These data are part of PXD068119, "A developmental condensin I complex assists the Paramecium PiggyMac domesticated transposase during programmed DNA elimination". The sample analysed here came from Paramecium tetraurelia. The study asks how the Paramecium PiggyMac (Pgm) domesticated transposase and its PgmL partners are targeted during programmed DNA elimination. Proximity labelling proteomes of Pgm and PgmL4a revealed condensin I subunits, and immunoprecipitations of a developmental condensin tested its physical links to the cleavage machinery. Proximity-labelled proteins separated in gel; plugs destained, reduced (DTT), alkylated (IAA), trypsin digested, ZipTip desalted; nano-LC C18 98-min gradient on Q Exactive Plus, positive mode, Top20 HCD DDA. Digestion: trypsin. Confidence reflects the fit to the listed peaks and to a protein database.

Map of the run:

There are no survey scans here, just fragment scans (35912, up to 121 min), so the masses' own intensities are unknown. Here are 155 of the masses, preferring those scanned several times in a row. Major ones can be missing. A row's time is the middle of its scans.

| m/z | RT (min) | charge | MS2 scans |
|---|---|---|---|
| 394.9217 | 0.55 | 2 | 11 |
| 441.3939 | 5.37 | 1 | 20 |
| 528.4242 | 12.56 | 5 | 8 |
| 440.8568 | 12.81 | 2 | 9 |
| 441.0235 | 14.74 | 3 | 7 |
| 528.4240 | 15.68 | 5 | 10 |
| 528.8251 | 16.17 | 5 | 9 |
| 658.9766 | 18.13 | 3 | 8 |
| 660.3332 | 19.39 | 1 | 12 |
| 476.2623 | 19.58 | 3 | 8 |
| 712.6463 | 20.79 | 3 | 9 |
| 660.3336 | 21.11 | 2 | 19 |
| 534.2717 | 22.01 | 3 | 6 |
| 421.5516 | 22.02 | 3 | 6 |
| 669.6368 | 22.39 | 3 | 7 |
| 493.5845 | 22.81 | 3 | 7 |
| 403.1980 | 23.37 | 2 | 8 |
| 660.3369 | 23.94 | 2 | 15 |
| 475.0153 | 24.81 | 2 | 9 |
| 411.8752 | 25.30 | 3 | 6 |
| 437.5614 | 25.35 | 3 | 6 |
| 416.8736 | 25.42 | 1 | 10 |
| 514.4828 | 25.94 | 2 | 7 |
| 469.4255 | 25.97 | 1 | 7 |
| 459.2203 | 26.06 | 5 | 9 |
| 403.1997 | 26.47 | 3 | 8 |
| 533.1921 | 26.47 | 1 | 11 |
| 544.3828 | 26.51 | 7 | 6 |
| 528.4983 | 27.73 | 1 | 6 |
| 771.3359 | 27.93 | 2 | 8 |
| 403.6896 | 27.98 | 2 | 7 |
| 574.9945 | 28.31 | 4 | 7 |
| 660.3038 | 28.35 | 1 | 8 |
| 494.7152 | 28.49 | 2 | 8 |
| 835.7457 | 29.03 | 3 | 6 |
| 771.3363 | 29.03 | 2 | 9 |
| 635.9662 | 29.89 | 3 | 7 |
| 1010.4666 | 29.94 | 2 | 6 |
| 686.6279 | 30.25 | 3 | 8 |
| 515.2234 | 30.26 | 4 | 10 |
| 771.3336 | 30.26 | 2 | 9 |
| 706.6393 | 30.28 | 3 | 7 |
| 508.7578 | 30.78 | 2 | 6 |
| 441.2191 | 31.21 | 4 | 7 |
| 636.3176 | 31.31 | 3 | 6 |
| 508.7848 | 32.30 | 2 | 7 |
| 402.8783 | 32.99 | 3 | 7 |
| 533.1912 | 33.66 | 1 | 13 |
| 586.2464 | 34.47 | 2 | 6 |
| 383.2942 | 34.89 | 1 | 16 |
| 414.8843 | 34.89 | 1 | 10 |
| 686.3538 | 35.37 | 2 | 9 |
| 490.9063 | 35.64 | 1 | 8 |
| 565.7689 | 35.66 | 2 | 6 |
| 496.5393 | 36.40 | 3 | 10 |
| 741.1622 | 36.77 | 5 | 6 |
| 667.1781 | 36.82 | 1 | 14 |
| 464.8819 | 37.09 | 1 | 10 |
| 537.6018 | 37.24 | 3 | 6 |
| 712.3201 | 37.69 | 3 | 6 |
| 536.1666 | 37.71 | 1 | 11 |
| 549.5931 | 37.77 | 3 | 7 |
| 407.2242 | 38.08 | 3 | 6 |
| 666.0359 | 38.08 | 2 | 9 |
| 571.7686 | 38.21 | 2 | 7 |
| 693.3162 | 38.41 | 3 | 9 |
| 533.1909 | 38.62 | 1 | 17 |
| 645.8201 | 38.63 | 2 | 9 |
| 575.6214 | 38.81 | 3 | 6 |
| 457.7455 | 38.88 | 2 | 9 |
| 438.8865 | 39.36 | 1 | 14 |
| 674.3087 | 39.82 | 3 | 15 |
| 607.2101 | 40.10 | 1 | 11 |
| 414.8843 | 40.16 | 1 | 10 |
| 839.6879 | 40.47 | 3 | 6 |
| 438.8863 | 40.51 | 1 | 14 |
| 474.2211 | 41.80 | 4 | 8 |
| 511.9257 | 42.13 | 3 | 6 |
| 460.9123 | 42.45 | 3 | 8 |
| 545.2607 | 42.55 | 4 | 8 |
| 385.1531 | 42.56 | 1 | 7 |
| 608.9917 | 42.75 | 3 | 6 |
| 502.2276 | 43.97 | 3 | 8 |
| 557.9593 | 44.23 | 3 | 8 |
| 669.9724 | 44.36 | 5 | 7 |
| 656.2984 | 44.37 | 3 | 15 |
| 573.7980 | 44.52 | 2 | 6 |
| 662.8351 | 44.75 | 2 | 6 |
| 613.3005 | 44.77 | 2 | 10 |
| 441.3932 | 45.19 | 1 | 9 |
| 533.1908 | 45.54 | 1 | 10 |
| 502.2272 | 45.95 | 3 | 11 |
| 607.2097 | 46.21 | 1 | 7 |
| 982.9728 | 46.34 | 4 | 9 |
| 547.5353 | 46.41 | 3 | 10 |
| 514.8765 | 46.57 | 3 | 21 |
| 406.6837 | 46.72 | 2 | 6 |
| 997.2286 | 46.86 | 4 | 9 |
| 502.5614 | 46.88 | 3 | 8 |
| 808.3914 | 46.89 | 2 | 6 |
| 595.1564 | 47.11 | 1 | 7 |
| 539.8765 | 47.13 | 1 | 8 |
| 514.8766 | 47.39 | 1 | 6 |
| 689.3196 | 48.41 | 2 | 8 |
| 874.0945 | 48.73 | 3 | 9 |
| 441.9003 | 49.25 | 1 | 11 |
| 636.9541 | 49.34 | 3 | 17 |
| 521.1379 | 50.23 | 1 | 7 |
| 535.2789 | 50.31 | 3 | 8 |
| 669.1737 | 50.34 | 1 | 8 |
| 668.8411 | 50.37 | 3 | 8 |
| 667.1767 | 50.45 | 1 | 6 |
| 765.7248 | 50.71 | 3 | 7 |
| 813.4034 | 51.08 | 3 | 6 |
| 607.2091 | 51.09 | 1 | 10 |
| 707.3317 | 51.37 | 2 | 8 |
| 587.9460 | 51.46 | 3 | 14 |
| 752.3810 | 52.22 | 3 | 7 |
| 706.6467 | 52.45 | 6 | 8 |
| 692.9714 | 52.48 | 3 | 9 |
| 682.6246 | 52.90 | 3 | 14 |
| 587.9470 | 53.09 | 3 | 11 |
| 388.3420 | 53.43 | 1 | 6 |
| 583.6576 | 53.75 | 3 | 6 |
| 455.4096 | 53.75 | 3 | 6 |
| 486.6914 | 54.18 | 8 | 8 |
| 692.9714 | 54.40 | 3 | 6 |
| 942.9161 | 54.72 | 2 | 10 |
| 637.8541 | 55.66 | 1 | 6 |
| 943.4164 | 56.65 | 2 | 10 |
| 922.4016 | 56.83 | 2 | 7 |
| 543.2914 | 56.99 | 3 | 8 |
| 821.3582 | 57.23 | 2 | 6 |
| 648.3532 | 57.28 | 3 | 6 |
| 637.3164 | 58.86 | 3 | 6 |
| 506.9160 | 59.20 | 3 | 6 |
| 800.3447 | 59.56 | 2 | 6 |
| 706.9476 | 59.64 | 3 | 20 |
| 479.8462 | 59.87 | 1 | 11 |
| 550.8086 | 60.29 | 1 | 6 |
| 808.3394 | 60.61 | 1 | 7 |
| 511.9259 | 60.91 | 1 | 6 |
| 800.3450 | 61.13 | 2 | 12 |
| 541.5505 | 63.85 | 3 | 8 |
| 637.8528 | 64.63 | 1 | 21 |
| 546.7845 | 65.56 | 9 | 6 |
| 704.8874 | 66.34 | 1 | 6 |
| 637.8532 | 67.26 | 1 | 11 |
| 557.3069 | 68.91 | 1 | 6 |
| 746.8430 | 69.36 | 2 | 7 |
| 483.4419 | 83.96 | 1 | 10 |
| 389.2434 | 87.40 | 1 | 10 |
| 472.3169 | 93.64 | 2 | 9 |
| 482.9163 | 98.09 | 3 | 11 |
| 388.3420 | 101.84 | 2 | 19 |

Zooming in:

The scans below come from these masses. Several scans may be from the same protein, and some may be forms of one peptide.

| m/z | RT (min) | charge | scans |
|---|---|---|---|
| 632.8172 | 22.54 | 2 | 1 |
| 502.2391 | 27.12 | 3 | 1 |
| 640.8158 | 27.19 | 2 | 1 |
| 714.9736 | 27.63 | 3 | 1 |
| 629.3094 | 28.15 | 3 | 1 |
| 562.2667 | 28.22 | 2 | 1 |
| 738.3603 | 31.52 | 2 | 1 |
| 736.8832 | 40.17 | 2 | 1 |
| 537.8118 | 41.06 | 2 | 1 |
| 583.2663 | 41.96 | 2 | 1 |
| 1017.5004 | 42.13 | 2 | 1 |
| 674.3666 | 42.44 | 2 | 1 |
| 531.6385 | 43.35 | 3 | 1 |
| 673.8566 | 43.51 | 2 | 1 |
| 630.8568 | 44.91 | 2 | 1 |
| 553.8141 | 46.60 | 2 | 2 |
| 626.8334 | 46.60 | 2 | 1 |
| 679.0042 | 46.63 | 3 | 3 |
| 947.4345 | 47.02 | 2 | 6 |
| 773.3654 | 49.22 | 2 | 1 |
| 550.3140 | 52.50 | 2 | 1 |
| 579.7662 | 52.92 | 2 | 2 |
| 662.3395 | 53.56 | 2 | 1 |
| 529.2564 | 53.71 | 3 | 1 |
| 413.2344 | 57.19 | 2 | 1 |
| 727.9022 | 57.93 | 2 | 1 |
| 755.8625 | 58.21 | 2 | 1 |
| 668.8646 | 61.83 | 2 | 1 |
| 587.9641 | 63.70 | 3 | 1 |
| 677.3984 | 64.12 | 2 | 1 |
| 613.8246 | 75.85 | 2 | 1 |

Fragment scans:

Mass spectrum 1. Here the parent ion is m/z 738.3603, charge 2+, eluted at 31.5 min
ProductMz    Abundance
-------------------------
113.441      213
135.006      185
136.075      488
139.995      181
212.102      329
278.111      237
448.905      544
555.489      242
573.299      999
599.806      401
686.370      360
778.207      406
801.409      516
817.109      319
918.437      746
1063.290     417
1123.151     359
Annotation:
mz,ion
573.299,y(5)
801.409,y(7) +DL
599.806,y(11)++
278.111,b(2) +YN
212.102,int(NP)
136.075,imm Y
Candidates: {"YNPNSVDLPQNSK": 0.90}
From: Uncharacterized protein (GSPATT00025884001, A0EE23)

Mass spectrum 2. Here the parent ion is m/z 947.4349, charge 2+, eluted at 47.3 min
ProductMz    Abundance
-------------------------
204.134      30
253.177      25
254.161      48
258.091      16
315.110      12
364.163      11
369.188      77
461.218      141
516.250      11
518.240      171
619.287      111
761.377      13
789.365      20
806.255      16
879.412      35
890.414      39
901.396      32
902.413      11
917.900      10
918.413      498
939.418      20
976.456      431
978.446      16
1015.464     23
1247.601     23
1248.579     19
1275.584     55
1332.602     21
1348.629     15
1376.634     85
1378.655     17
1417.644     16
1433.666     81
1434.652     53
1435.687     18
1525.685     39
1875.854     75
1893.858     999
Annotation: none made
Candidates: unidentified

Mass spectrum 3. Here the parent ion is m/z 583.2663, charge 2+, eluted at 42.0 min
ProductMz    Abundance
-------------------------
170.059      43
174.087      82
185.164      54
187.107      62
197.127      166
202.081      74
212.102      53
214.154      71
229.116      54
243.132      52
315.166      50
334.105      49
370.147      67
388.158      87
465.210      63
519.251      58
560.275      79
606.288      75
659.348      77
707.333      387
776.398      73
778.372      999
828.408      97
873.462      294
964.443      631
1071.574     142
Annotation:
mz,ion
519.251,y(4)
606.288,y(5) +S
707.333,y(6) +T
778.372,y(7) +A
964.443,y(8) +W
202.081,b(2) +NS
388.158,b(3) +W
315.166,y(3)-H2O
370.147,b(3)-H2O
174.087,a(2)
Candidates: {"NSWATSWGEK": 0.99}
From: cathepsin L (GSPATT00003840001, A0ECF4)

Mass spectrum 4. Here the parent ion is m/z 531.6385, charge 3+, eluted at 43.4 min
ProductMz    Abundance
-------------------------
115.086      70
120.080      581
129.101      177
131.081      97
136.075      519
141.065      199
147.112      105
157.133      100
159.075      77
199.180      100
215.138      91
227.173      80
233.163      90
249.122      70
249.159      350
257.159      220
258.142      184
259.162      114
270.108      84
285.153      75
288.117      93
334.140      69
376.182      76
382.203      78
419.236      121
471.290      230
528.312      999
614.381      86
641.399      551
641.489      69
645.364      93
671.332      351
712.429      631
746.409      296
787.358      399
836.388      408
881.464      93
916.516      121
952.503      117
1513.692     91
Annotation:
mz,ion
147.112,y(1) +K
471.290,y(4) +PVQ
528.312,y(5) +G
641.399,y(6) +I
712.429,y(7) +A
285.153,b(2) +[Carbamidomethyl]-NL
671.332,b(5) +KEE
881.464,b(7) +PL
952.503,b(8) +A
129.101,y(1)-H2O
258.142,y(2)-NH3
376.182,b(6)-NH3++
257.159,a(2)
382.203,int(GPVQ)
Candidates: {"[Carbamidomethyl]-NLKEEPLAIGPVQK": 0.35, "NLKE[Carbamidomethyl]EPLAIGPVQK": 0.15, "NLKEE[Carbamidomethyl]PLAIGPVQK": 0.15, "another sequence or form": 0.35}
From: a variant or close relative of Small ribosomal subunit protein uS5 (GSPATT00029722001, A0BKM4), if the peptide is right

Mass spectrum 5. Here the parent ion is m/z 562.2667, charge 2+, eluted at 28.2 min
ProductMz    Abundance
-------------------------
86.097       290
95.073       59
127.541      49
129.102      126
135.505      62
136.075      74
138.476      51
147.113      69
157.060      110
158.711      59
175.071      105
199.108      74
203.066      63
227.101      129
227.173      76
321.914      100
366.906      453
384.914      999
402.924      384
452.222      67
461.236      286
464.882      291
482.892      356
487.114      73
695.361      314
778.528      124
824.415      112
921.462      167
Annotation:
mz,ion
147.113,y(1) +K
695.361,y(6)
824.415,y(7) +E
921.462,y(8) +P
461.236,y(8)++
203.066,b(2) +SD
129.102,y(1)-H2O
175.071,a(2)
Candidates: {"SDPESTNVFK": 0.90}
From: Uncharacterized protein (GSPATT00013763001, A0D5L6)

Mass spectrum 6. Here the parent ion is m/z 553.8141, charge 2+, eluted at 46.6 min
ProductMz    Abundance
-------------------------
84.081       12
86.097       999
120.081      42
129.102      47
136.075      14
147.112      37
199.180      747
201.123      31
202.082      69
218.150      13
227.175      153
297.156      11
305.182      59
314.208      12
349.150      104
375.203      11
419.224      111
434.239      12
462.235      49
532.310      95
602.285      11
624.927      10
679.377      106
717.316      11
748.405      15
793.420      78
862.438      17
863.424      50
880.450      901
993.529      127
Annotation:
mz,ion
147.112,y(1) +K
218.150,y(2) +A
305.182,y(3) +S
419.224,y(4) +N
532.310,y(5) +L
679.377,y(6) +F
793.420,y(7) +N
880.450,y(8) +S
993.529,y(9) +I
227.175,b(2) +II
314.208,b(3) +S
129.102,y(1)-H2O
201.123,y(2)-NH3
862.438,y(8)-H2O
863.424,y(8)-NH3
199.180,a(2)
202.082,int(SN)
349.150,int(SNF)
375.203,int(NFL)
462.235,int(ISNF)
84.081,imm K-NH3
86.097,imm L/I
120.081,imm F
Candidates: {"IISNFLNSAK": 0.99}
From: Myb-like domain-containing protein (GSPATT00003029001, A0DYE4)

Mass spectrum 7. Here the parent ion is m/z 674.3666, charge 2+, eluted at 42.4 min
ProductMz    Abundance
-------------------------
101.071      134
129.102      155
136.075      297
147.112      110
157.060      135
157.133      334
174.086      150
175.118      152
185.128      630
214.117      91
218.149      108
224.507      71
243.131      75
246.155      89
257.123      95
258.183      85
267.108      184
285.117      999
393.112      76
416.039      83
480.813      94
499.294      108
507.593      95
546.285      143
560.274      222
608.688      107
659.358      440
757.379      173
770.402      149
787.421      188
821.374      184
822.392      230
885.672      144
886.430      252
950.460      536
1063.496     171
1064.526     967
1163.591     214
Annotation:
mz,ion
147.112,y(1) +K
218.149,y(2) +A
546.285,y(5) +AQE
659.358,y(6) +L
787.421,y(7) +Q
1064.526,y(9) +NY
1163.591,y(10) +V
185.128,b(2) +IA
129.102,y(1)-H2O
770.402,y(7)-NH3
157.133,a(2)
101.071,imm Q
136.075,imm Y
Candidates: {"IAVNYQLAQEAK": 0.98}
From: Uncharacterized protein (GSPATT00029805001, A0BKV7)

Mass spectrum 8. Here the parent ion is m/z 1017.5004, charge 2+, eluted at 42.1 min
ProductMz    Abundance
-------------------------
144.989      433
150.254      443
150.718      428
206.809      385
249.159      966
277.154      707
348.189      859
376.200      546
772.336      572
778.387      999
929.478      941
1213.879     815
Annotation:
mz,ion
929.478,y(8)
277.154,b(2) +YI
348.189,b(3) +A
249.159,a(2)
Candidates: {"YIAANGSQTQAAYQYTGVK": 0.60, "another sequence or form": 0.40}
From: cathepsin L (GSPATT00003840001, A0ECF4), if the peptide is right

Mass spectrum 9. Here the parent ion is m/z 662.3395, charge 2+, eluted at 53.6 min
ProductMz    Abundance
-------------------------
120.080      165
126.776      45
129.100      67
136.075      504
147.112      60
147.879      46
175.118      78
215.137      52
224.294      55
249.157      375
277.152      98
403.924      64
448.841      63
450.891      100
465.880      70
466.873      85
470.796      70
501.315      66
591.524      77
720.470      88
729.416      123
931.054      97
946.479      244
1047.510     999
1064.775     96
Annotation:
mz,ion
175.118,y(1) +R
501.315,y(4) +NVI
729.416,y(6) +LD
946.479,y(8) +GC[Carbamidomethyl]
1047.510,y(9) +T
277.152,b(2) +LY
249.157,a(2)
136.075,imm Y
Candidates: {"LYTGC[Carbamidomethyl]LDNVIR": 0.90}
From: Uncharacterized protein (GSPATT00019334001, A0DRF0)

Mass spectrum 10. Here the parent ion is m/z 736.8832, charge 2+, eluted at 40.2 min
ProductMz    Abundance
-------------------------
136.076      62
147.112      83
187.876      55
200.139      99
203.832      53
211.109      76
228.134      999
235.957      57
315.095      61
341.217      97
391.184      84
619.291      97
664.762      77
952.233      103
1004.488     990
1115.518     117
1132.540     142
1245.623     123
Annotation:
mz,ion
147.112,y(1) +K
391.184,y(3) +DE
619.291,y(5) +EV
1004.488,y(9)
1132.540,y(10) +Q
1245.623,y(11) +I
228.134,b(2) +LN
341.217,b(3) +I
1115.518,y(10)-NH3
211.109,b(2)-NH3
200.139,a(2)
Candidates: {"LNIQGQTVEVDEK": 0.99}
From: SKP1 component POZ domain-containing protein (GSPATT00033040001, A0BXC0)

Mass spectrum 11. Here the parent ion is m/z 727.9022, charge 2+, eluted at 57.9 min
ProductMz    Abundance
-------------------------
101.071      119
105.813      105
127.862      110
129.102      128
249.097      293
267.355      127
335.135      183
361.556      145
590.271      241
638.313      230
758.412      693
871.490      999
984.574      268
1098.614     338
Annotation:
mz,ion
758.412,y(6)
871.490,y(7) +L
984.574,y(8) +L
1098.614,y(9) +N
101.071,imm Q
Candidates: {"LDQNLLNQEVLR": 0.90}
From: Myb-like domain-containing protein (GSPATT00008403001, A0CMA7)

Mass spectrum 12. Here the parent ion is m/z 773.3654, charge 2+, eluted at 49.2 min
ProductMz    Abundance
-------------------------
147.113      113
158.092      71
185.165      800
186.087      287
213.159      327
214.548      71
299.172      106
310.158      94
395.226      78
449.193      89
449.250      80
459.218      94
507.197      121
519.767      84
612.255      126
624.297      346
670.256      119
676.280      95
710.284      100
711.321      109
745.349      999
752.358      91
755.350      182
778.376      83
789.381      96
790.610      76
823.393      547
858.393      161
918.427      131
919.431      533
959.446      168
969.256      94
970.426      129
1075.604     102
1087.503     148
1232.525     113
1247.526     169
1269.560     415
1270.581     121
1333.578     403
Annotation:
mz,ion
147.113,y(1) +K
395.226,y(3) +FT
624.297,y(6) +GGD
752.358,y(7) +Q
823.393,y(8) +A
970.426,y(9) +M[Oxidation]
1232.525,y(11) +DF
1333.578,y(12) +T
213.159,b(2) +VI
1087.503,b(11)-CH4SO
185.165,a(2)
Candidates: {"VITDFM[Oxidation]AQGGDFTK": 0.99}
From: Peptidyl-prolyl cis-trans isomerase (GSPATT00017196001, A0DIF7)

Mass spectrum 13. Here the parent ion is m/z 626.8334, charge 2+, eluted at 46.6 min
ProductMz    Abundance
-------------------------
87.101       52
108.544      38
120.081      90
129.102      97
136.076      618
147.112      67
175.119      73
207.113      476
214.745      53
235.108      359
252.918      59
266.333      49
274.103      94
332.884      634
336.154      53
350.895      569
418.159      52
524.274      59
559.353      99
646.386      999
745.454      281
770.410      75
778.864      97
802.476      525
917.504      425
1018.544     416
Annotation:
mz,ion
175.119,y(1) +R
559.353,y(5)
646.386,y(6) +S
745.454,y(7) +V
802.476,y(8) +G
917.504,y(9) +D
1018.544,y(10) +T
235.108,b(2) +YA
336.154,b(3) +T
207.113,a(2)
274.103,int(TDG)
136.076,imm Y
Candidates: {"YATDGVSSAILR": 0.99}
From: aspartyl aminopeptidase (GSPATT00013990001, A0D7K6)

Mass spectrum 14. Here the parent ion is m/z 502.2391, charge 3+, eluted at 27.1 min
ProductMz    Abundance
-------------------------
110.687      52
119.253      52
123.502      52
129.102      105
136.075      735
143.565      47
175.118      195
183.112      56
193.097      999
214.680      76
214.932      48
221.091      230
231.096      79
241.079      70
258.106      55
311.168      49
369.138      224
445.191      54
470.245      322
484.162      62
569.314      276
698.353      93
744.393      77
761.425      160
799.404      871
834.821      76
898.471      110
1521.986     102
Annotation:
mz,ion
175.118,y(1) +R
470.245,y(4) +GTH
569.314,y(5) +V
698.353,y(6) +E
799.404,y(7) +T
898.471,y(8) +V
221.091,b(2) +GY
193.097,a(2)
231.096,int(TE)
258.106,int(EQ)
136.075,imm Y
Candidates: {"GYEEQVTEVGTHR": 0.99}
From: Cytochrome c domain-containing protein (GSPATT00019531001, A0DS10)

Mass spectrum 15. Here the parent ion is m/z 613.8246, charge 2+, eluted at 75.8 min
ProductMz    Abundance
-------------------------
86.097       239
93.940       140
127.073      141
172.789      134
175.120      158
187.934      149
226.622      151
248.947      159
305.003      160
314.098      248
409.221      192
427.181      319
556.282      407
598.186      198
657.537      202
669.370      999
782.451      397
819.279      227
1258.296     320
Annotation:
mz,ion
175.120,y(1) +R
409.221,y(3) +AY
556.282,y(4) +F
669.370,y(5) +I
782.451,y(6) +L
314.098,b(3)-H2O
427.181,b(4)-H2O
86.097,imm L/I
Candidates: {"EDSLLIFAYR": 0.99}
From: Myb-like domain-containing protein (GSPATT00003029001, A0DYE4)

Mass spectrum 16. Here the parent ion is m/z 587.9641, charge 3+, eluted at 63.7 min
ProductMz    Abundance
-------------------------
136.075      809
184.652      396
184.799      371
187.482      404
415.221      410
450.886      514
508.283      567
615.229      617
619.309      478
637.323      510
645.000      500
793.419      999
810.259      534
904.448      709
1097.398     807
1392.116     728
Annotation:
mz,ion
508.283,y(4)
637.323,y(5) +E
793.419,y(7) +GV
615.229,b(5)
619.309,y(5)-H2O
904.448,y(8)-NH3
136.075,imm Y
Candidates: {"QEDNQLLQGVEIYGR": 0.90}
From: Myb-like domain-containing protein (GSPATT00009232001, A0CPX3)

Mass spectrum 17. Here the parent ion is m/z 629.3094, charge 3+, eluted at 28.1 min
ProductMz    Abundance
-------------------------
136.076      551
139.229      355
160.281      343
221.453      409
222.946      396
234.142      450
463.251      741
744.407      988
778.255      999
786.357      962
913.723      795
Annotation:
mz,ion
234.142,y(2) +SK
463.251,y(4) +TQ
786.357,y(6) +C[Carbamidomethyl]Y
744.407,b(7)
136.076,imm Y
Candidates: {"KVLQM[Oxidation]AGIQDC[Carbamidomethyl]YTQSK": 0.90}
From: Small ribosomal subunit protein uS5 (GSPATT00029722001, A0BKM4)

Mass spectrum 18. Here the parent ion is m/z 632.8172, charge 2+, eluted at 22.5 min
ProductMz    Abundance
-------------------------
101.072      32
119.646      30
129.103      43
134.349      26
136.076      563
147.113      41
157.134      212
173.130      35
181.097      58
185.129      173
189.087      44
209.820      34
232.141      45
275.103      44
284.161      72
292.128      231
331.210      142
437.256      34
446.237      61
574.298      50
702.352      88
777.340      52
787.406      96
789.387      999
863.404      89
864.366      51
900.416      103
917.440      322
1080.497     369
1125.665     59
Annotation:
mz,ion
232.141,y(2) +GR
331.210,y(3) +V
446.237,y(4) +D
574.298,y(5) +Q
702.352,y(6) +Q
789.387,y(7) +S
917.440,y(8) +Q
185.129,b(2) +AL
900.416,y(8)-NH3
157.134,a(2)
292.128,int(YQ)
101.072,imm Q
136.076,imm Y
Candidates: {"ALYQSQQDVGR": 0.99}
From: FHA domain-containing protein (GSPATT00010461001, A0CTW0)

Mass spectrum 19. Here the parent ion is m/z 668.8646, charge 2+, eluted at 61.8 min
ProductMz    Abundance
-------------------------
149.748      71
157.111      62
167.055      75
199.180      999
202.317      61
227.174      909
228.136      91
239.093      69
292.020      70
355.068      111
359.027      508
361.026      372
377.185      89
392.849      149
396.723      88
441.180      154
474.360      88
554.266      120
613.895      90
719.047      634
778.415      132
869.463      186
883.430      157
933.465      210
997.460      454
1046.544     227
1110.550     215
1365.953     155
Annotation:
mz,ion
441.180,y(3) +M[Oxidation]M[Oxidation]K
554.266,y(4) +L
883.430,y(7) +DTL
997.460,y(8) +N
1110.550,y(9) +I
227.174,b(2) +LL
377.185,y(3)-CH4SO
933.465,y(8)-CH4SO
1046.544,y(9)-CH4SO
199.180,a(2)
Candidates: {"LLINDTLLM[Oxidation]M[Oxidation]K": 0.99}
From: Myb-like domain-containing protein (GSPATT00003029001, A0DYE4)

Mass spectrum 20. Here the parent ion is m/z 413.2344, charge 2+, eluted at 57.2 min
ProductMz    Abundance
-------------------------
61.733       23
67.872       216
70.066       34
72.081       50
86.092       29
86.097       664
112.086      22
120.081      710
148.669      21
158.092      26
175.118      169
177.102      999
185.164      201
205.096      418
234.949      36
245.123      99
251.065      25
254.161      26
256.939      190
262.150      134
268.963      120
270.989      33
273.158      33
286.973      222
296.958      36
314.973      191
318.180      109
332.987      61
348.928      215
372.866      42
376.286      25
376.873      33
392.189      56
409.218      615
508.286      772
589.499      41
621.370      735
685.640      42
Annotation:
mz,ion
175.118,y(1) +R
262.150,y(2) +S
409.218,y(3) +F
508.286,y(4) +V
621.370,y(5) +L
205.096,b(2) +GF
318.180,b(3) +L
158.092,y(1)-NH3
245.123,y(2)-NH3
392.189,y(3)-NH3
177.102,a(2)
72.081,imm V
86.097,imm L/I
112.086,imm R-NH3
120.081,imm F
Candidates: {"GFLVFSR": 0.98}
From: Cytochrome c domain-containing protein (GSPATT00019531001, A0DS10)

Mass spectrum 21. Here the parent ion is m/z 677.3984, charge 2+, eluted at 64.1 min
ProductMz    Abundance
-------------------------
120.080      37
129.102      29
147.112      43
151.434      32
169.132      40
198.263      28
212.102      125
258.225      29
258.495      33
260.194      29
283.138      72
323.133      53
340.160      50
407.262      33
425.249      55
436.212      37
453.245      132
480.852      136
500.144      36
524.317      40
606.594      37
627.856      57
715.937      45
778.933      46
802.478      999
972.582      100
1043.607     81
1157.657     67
Annotation:
mz,ion
147.112,y(1) +K
260.194,y(2) +I
407.262,y(3) +F
802.478,y(7)
972.582,y(9) +GI
1043.607,y(10) +A
1157.657,y(11) +N
627.856,y(12)++ +P
129.102,y(1)-H2O
169.132,a(2)
212.102,int(PN)
283.138,int(PNA)
340.160,int(PNAG)
453.245,int(PNAGI)
120.080,imm F
Candidates: {"VPNAGIPQGLFIK": 0.99}
From: EF-hand domain-containing protein (GSPATT00033684001, A0BZ64)

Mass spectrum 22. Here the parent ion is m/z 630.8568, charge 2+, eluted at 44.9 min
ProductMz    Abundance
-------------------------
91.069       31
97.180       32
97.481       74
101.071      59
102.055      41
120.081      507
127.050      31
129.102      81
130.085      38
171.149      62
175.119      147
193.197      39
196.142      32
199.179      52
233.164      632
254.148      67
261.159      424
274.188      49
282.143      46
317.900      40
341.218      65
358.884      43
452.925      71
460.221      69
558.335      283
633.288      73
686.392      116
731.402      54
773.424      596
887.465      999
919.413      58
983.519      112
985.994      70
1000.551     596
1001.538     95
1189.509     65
Annotation:
mz,ion
175.119,y(1) +R
274.188,y(2) +V
558.335,y(5) +GQV
686.392,y(6) +Q
773.424,y(7) +S
887.465,y(8) +N
1000.551,y(9) +L
261.159,b(2) +FL
983.519,y(9)-NH3
233.164,a(2)
341.218,int(LLN)
101.071,imm Q
120.081,imm F
Candidates: {"FLLNSQGQVVR": 0.99}
From: Glutathione peroxidase (GSPATT00011474001, A0CYK6)

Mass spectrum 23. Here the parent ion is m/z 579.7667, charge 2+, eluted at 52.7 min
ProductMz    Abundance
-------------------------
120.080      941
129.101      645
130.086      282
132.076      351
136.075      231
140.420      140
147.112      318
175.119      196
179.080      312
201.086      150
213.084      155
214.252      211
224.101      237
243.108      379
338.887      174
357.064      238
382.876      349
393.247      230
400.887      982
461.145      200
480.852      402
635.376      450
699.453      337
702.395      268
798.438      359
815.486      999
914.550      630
Annotation: none made
Candidates: no confident match

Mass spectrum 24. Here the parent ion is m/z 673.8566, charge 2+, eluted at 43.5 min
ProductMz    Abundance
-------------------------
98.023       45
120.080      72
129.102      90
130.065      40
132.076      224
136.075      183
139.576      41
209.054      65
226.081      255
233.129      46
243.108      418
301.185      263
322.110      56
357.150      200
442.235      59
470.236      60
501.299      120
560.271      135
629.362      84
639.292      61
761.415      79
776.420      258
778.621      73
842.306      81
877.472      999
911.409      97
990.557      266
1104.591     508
Annotation:
mz,ion
301.185,y(3) +GPK
501.299,y(5) +SI
629.362,y(6) +Q
776.420,y(7) +F
877.472,y(8) +T
990.557,y(9) +I
1104.591,y(10) +N
243.108,b(2) +NQ
357.150,b(3) +N
470.236,b(4) +I
129.102,y(1)-H2O
226.081,b(2)-NH3
442.235,a(4)
120.080,imm F
Candidates: {"NQNITFQSIGPK": 0.99}
From: Transmembrane protein (GSPATT00039411001, A0DCQ3)

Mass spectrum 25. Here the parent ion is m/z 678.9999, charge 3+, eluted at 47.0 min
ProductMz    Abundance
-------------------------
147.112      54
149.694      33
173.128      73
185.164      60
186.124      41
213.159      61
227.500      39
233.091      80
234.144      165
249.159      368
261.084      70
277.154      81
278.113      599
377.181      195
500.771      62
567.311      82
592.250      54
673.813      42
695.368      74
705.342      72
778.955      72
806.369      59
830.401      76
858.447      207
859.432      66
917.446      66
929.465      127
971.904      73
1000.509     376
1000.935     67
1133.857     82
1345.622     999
Annotation:
mz,ion
147.112,y(1) +K
567.311,y(5)
695.368,y(6) +Q
929.465,y(8) +AY
1000.509,y(9) +A
277.154,b(2) +YI
806.369,b(8)
249.159,a(2)
Candidates: {"YIAAN[Deamidated]GSQTQAAYQYTGVK": 0.80, "another sequence or form": 0.20}
From: cathepsin L (GSPATT00003840001, A0ECF4), if the peptide is right

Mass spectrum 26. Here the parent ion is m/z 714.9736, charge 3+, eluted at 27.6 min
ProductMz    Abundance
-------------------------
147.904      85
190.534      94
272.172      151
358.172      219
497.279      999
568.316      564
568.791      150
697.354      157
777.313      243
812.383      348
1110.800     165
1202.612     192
Annotation:
mz,ion
272.172,y(2) +PR
497.279,y(4) +PQ
568.316,y(5) +A
697.354,y(6) +E
812.383,y(7) +D
358.172,b(3) +TQQ
Candidates: {"TQQIEQEDDDEDEAPQPR": 0.90}
From: RRM domain-containing protein (GSPATT00034202001, A0C1Q8)

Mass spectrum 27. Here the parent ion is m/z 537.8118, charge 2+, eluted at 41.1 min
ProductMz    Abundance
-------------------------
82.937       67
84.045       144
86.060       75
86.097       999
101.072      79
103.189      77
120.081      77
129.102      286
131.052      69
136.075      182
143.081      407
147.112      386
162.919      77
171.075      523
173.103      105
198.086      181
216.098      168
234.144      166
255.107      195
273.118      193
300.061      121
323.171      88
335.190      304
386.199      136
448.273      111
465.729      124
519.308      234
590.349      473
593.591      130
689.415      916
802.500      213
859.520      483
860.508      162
Annotation:
mz,ion
147.112,y(1) +K
234.144,y(2) +S
335.190,y(3) +T
448.273,y(4) +I
519.308,y(5) +A
590.349,y(6) +A
689.415,y(7) +V
802.500,y(8) +I
859.520,y(9) +G
216.098,b(2) +[Carbamidomethyl]-GT
273.118,b(3) +G
386.199,b(4) +I
129.102,y(1)-H2O
198.086,b(2)-H2O
255.107,b(3)-H2O
143.081,int(AA)
86.097,imm L/I
Candidates: {"[Carbamidomethyl]-GTGIVAAITSK": 0.70, "another sequence or form": 0.30}
From: Small ribosomal subunit protein uS5 (GSPATT00029722001, A0BKM4), if the peptide is right

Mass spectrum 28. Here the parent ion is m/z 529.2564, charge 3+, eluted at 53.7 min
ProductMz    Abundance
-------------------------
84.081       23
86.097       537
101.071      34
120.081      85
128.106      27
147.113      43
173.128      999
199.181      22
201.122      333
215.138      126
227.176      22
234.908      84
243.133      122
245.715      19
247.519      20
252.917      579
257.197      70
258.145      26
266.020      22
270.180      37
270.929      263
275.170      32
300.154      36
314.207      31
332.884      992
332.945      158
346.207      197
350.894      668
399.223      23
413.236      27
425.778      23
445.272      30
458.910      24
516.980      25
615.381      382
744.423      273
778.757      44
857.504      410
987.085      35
Annotation: none made
Candidates: none found

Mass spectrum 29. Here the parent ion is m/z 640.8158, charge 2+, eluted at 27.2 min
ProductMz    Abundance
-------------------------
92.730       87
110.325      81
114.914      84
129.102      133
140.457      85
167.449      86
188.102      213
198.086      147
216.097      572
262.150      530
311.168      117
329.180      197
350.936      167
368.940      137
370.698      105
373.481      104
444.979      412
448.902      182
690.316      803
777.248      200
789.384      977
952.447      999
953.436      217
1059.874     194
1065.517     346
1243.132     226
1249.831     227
Annotation:
mz,ion
262.150,y(2) +SR
690.316,y(7)
789.384,y(8) +V
952.447,y(9) +Y
1065.517,y(10) +L
216.097,b(2) +NT
329.180,b(3) +L
198.086,b(2)-H2O
311.168,b(3)-H2O
188.102,a(2)
Candidates: {"NTLYVANAGDSR": 0.90}
From: Protein phosphatase 2C 1 (GSPATT00029903001, P49444) (or a close relative)

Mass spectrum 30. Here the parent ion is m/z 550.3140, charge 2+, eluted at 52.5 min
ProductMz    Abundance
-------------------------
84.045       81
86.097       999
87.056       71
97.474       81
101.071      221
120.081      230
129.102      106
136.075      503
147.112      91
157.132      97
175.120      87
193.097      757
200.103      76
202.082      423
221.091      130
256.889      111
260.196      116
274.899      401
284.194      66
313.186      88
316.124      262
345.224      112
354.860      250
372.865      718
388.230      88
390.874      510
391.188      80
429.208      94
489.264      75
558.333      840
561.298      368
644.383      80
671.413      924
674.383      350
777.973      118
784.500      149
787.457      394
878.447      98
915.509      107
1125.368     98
Annotation:
mz,ion
175.120,y(1) +R
388.230,y(3) +VN
558.333,y(5) +GL
671.413,y(6) +L
784.500,y(7) +L
202.082,b(2) +SN
316.124,b(3) +N
429.208,b(4) +L
284.194,int(LLG)
86.097,imm L/I
87.056,imm N
Candidates: {"SNNLLGLVNR": 0.99}
From: non-specific serine/threonine protein kinase (GSPATT00028006001, A0BEK6)

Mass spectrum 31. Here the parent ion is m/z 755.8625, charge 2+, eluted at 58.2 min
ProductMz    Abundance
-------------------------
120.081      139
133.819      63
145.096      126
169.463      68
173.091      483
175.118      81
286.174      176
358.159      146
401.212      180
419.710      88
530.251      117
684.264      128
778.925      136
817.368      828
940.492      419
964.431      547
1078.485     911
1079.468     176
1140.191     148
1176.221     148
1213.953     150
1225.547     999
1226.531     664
Annotation:
mz,ion
175.118,y(1) +R
401.212,y(3) +PE
530.251,y(4) +E
817.368,y(7) +GTE
964.431,y(8) +F
1078.485,y(9) +N
1225.547,y(10) +F
173.091,b(2) +TA
286.174,b(3) +I
145.096,a(2)
120.081,imm F
Candidates: {"TAIFNFGTEEPER": 0.99}
From: Uncharacterized protein (GSPATT00025884001, A0EE23)

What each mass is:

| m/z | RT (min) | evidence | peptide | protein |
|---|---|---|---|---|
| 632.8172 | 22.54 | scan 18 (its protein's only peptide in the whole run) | ALYQSQQDVGR | FHA domain-containing protein (A0CTW0) (rests on one peptide) |
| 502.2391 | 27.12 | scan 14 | GYEEQVTEVGTHR | Cytochrome c domain-containing protein (A0DS10) |
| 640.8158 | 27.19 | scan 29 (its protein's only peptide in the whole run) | NTLYVANAGDSR | GSPATT00029903001 (or a close relative) (rests on one peptide) |
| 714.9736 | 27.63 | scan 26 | TQQIEQEDDDEDEAPQPR | RRM domain-containing protein (A0C1Q8) |
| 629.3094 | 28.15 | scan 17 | KVLQM[Oxidation]AGIQDC[Carbamidomethyl]YTQSK | Small ribosomal subunit protein uS5 (A0BKM4) |
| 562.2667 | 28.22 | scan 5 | SDPESTNVFK | Uncharacterized protein (A0D5L6) |
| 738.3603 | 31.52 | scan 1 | YNPNSVDLPQNSK | Uncharacterized protein (A0EE23) |
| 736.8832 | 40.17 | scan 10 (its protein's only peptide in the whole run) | LNIQGQTVEVDEK | SKP1 component POZ domain-containing protein (A0BXC0) (rests on one peptide) |
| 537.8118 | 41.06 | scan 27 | [Carbamidomethyl]-GTGIVAAITSK (uncertain) | Small ribosomal subunit protein uS5 (A0BKM4), if the peptide is right |
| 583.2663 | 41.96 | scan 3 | NSWATSWGEK | cathepsin L (A0ECF4) |
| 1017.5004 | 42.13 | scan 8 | YIAANGSQTQAAYQYTGVK (uncertain) | cathepsin L (A0ECF4), if the peptide is right |
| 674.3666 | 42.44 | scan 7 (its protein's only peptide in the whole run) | IAVNYQLAQEAK | Uncharacterized protein (A0BKV7) (rests on one peptide) |
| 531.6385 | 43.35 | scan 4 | [Carbamidomethyl]-NLKEEPLAIGPVQK (only a guess) | a variant or close relative of Small ribosomal subunit protein uS5 (A0BKM4), if the peptide is right |
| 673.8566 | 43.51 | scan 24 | NQNITFQSIGPK | Transmembrane protein (A0DCQ3) |
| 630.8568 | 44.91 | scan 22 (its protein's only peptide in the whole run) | FLLNSQGQVVR | Glutathione peroxidase (A0CYK6) (rests on one peptide) |
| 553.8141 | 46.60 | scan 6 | IISNFLNSAK | Myb-like domain-containing protein (A0DYE4) |
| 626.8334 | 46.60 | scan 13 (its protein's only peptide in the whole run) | YATDGVSSAILR | aspartyl aminopeptidase (A0D7K6) (rests on one peptide) |
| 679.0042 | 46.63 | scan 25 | YIAAN[Deamidated]GSQTQAAYQYTGVK (uncertain) | cathepsin L (A0ECF4), if the peptide is right |
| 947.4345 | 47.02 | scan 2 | unknown | - |
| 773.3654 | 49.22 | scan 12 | VITDFM[Oxidation]AQGGDFTK | Peptidyl-prolyl cis-trans isomerase (A0DIF7) |
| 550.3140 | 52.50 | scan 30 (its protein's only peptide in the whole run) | SNNLLGLVNR | non-specific serine/threonine protein kinase (A0BEK6) (rests on one peptide) |
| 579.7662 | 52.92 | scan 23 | unknown | - |
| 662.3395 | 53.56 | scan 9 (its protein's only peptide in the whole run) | LYTGC[Carbamidomethyl]LDNVIR | Uncharacterized protein (A0DRF0) (rests on one peptide) |
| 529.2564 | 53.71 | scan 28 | unknown | - |
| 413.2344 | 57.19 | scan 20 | GFLVFSR | Cytochrome c domain-containing protein (A0DS10) |
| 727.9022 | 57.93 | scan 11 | LDQNLLNQEVLR | Myb-like domain-containing protein (A0CMA7) |
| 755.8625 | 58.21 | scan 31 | TAIFNFGTEEPER | Uncharacterized protein (A0EE23) |
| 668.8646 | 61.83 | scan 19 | LLINDTLLM[Oxidation]M[Oxidation]K | Myb-like domain-containing protein (A0DYE4) |
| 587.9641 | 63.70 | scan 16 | QEDNQLLQGVEIYGR | Myb-like domain-containing protein (A0CPX3) |
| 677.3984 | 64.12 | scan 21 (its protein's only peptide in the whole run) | VPNAGIPQGLFIK | EF-hand domain-containing protein (A0BZ64) (rests on one peptide) |
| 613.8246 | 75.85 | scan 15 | EDSLLIFAYR | Myb-like domain-containing protein (A0DYE4) |

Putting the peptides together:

- Scans 1 and 31: 2 peptides of Uncharacterized protein (GSPATT00025884001, A0EE23). These scans cover residues 209-221 and 231-243 of its 351 residues.
- Scans 6, 15 and 19: 3 peptides of Myb-like domain-containing protein (GSPATT00003029001, A0DYE4). These scans cover residues 143-152, 200-209 and 365-375 of its 400 residues.
- Scans 14 and 20: 2 peptides of Cytochrome c domain-containing protein (GSPATT00019531001, A0DS10). These scans cover residues 37-49 and 71-77 of its 317 residues.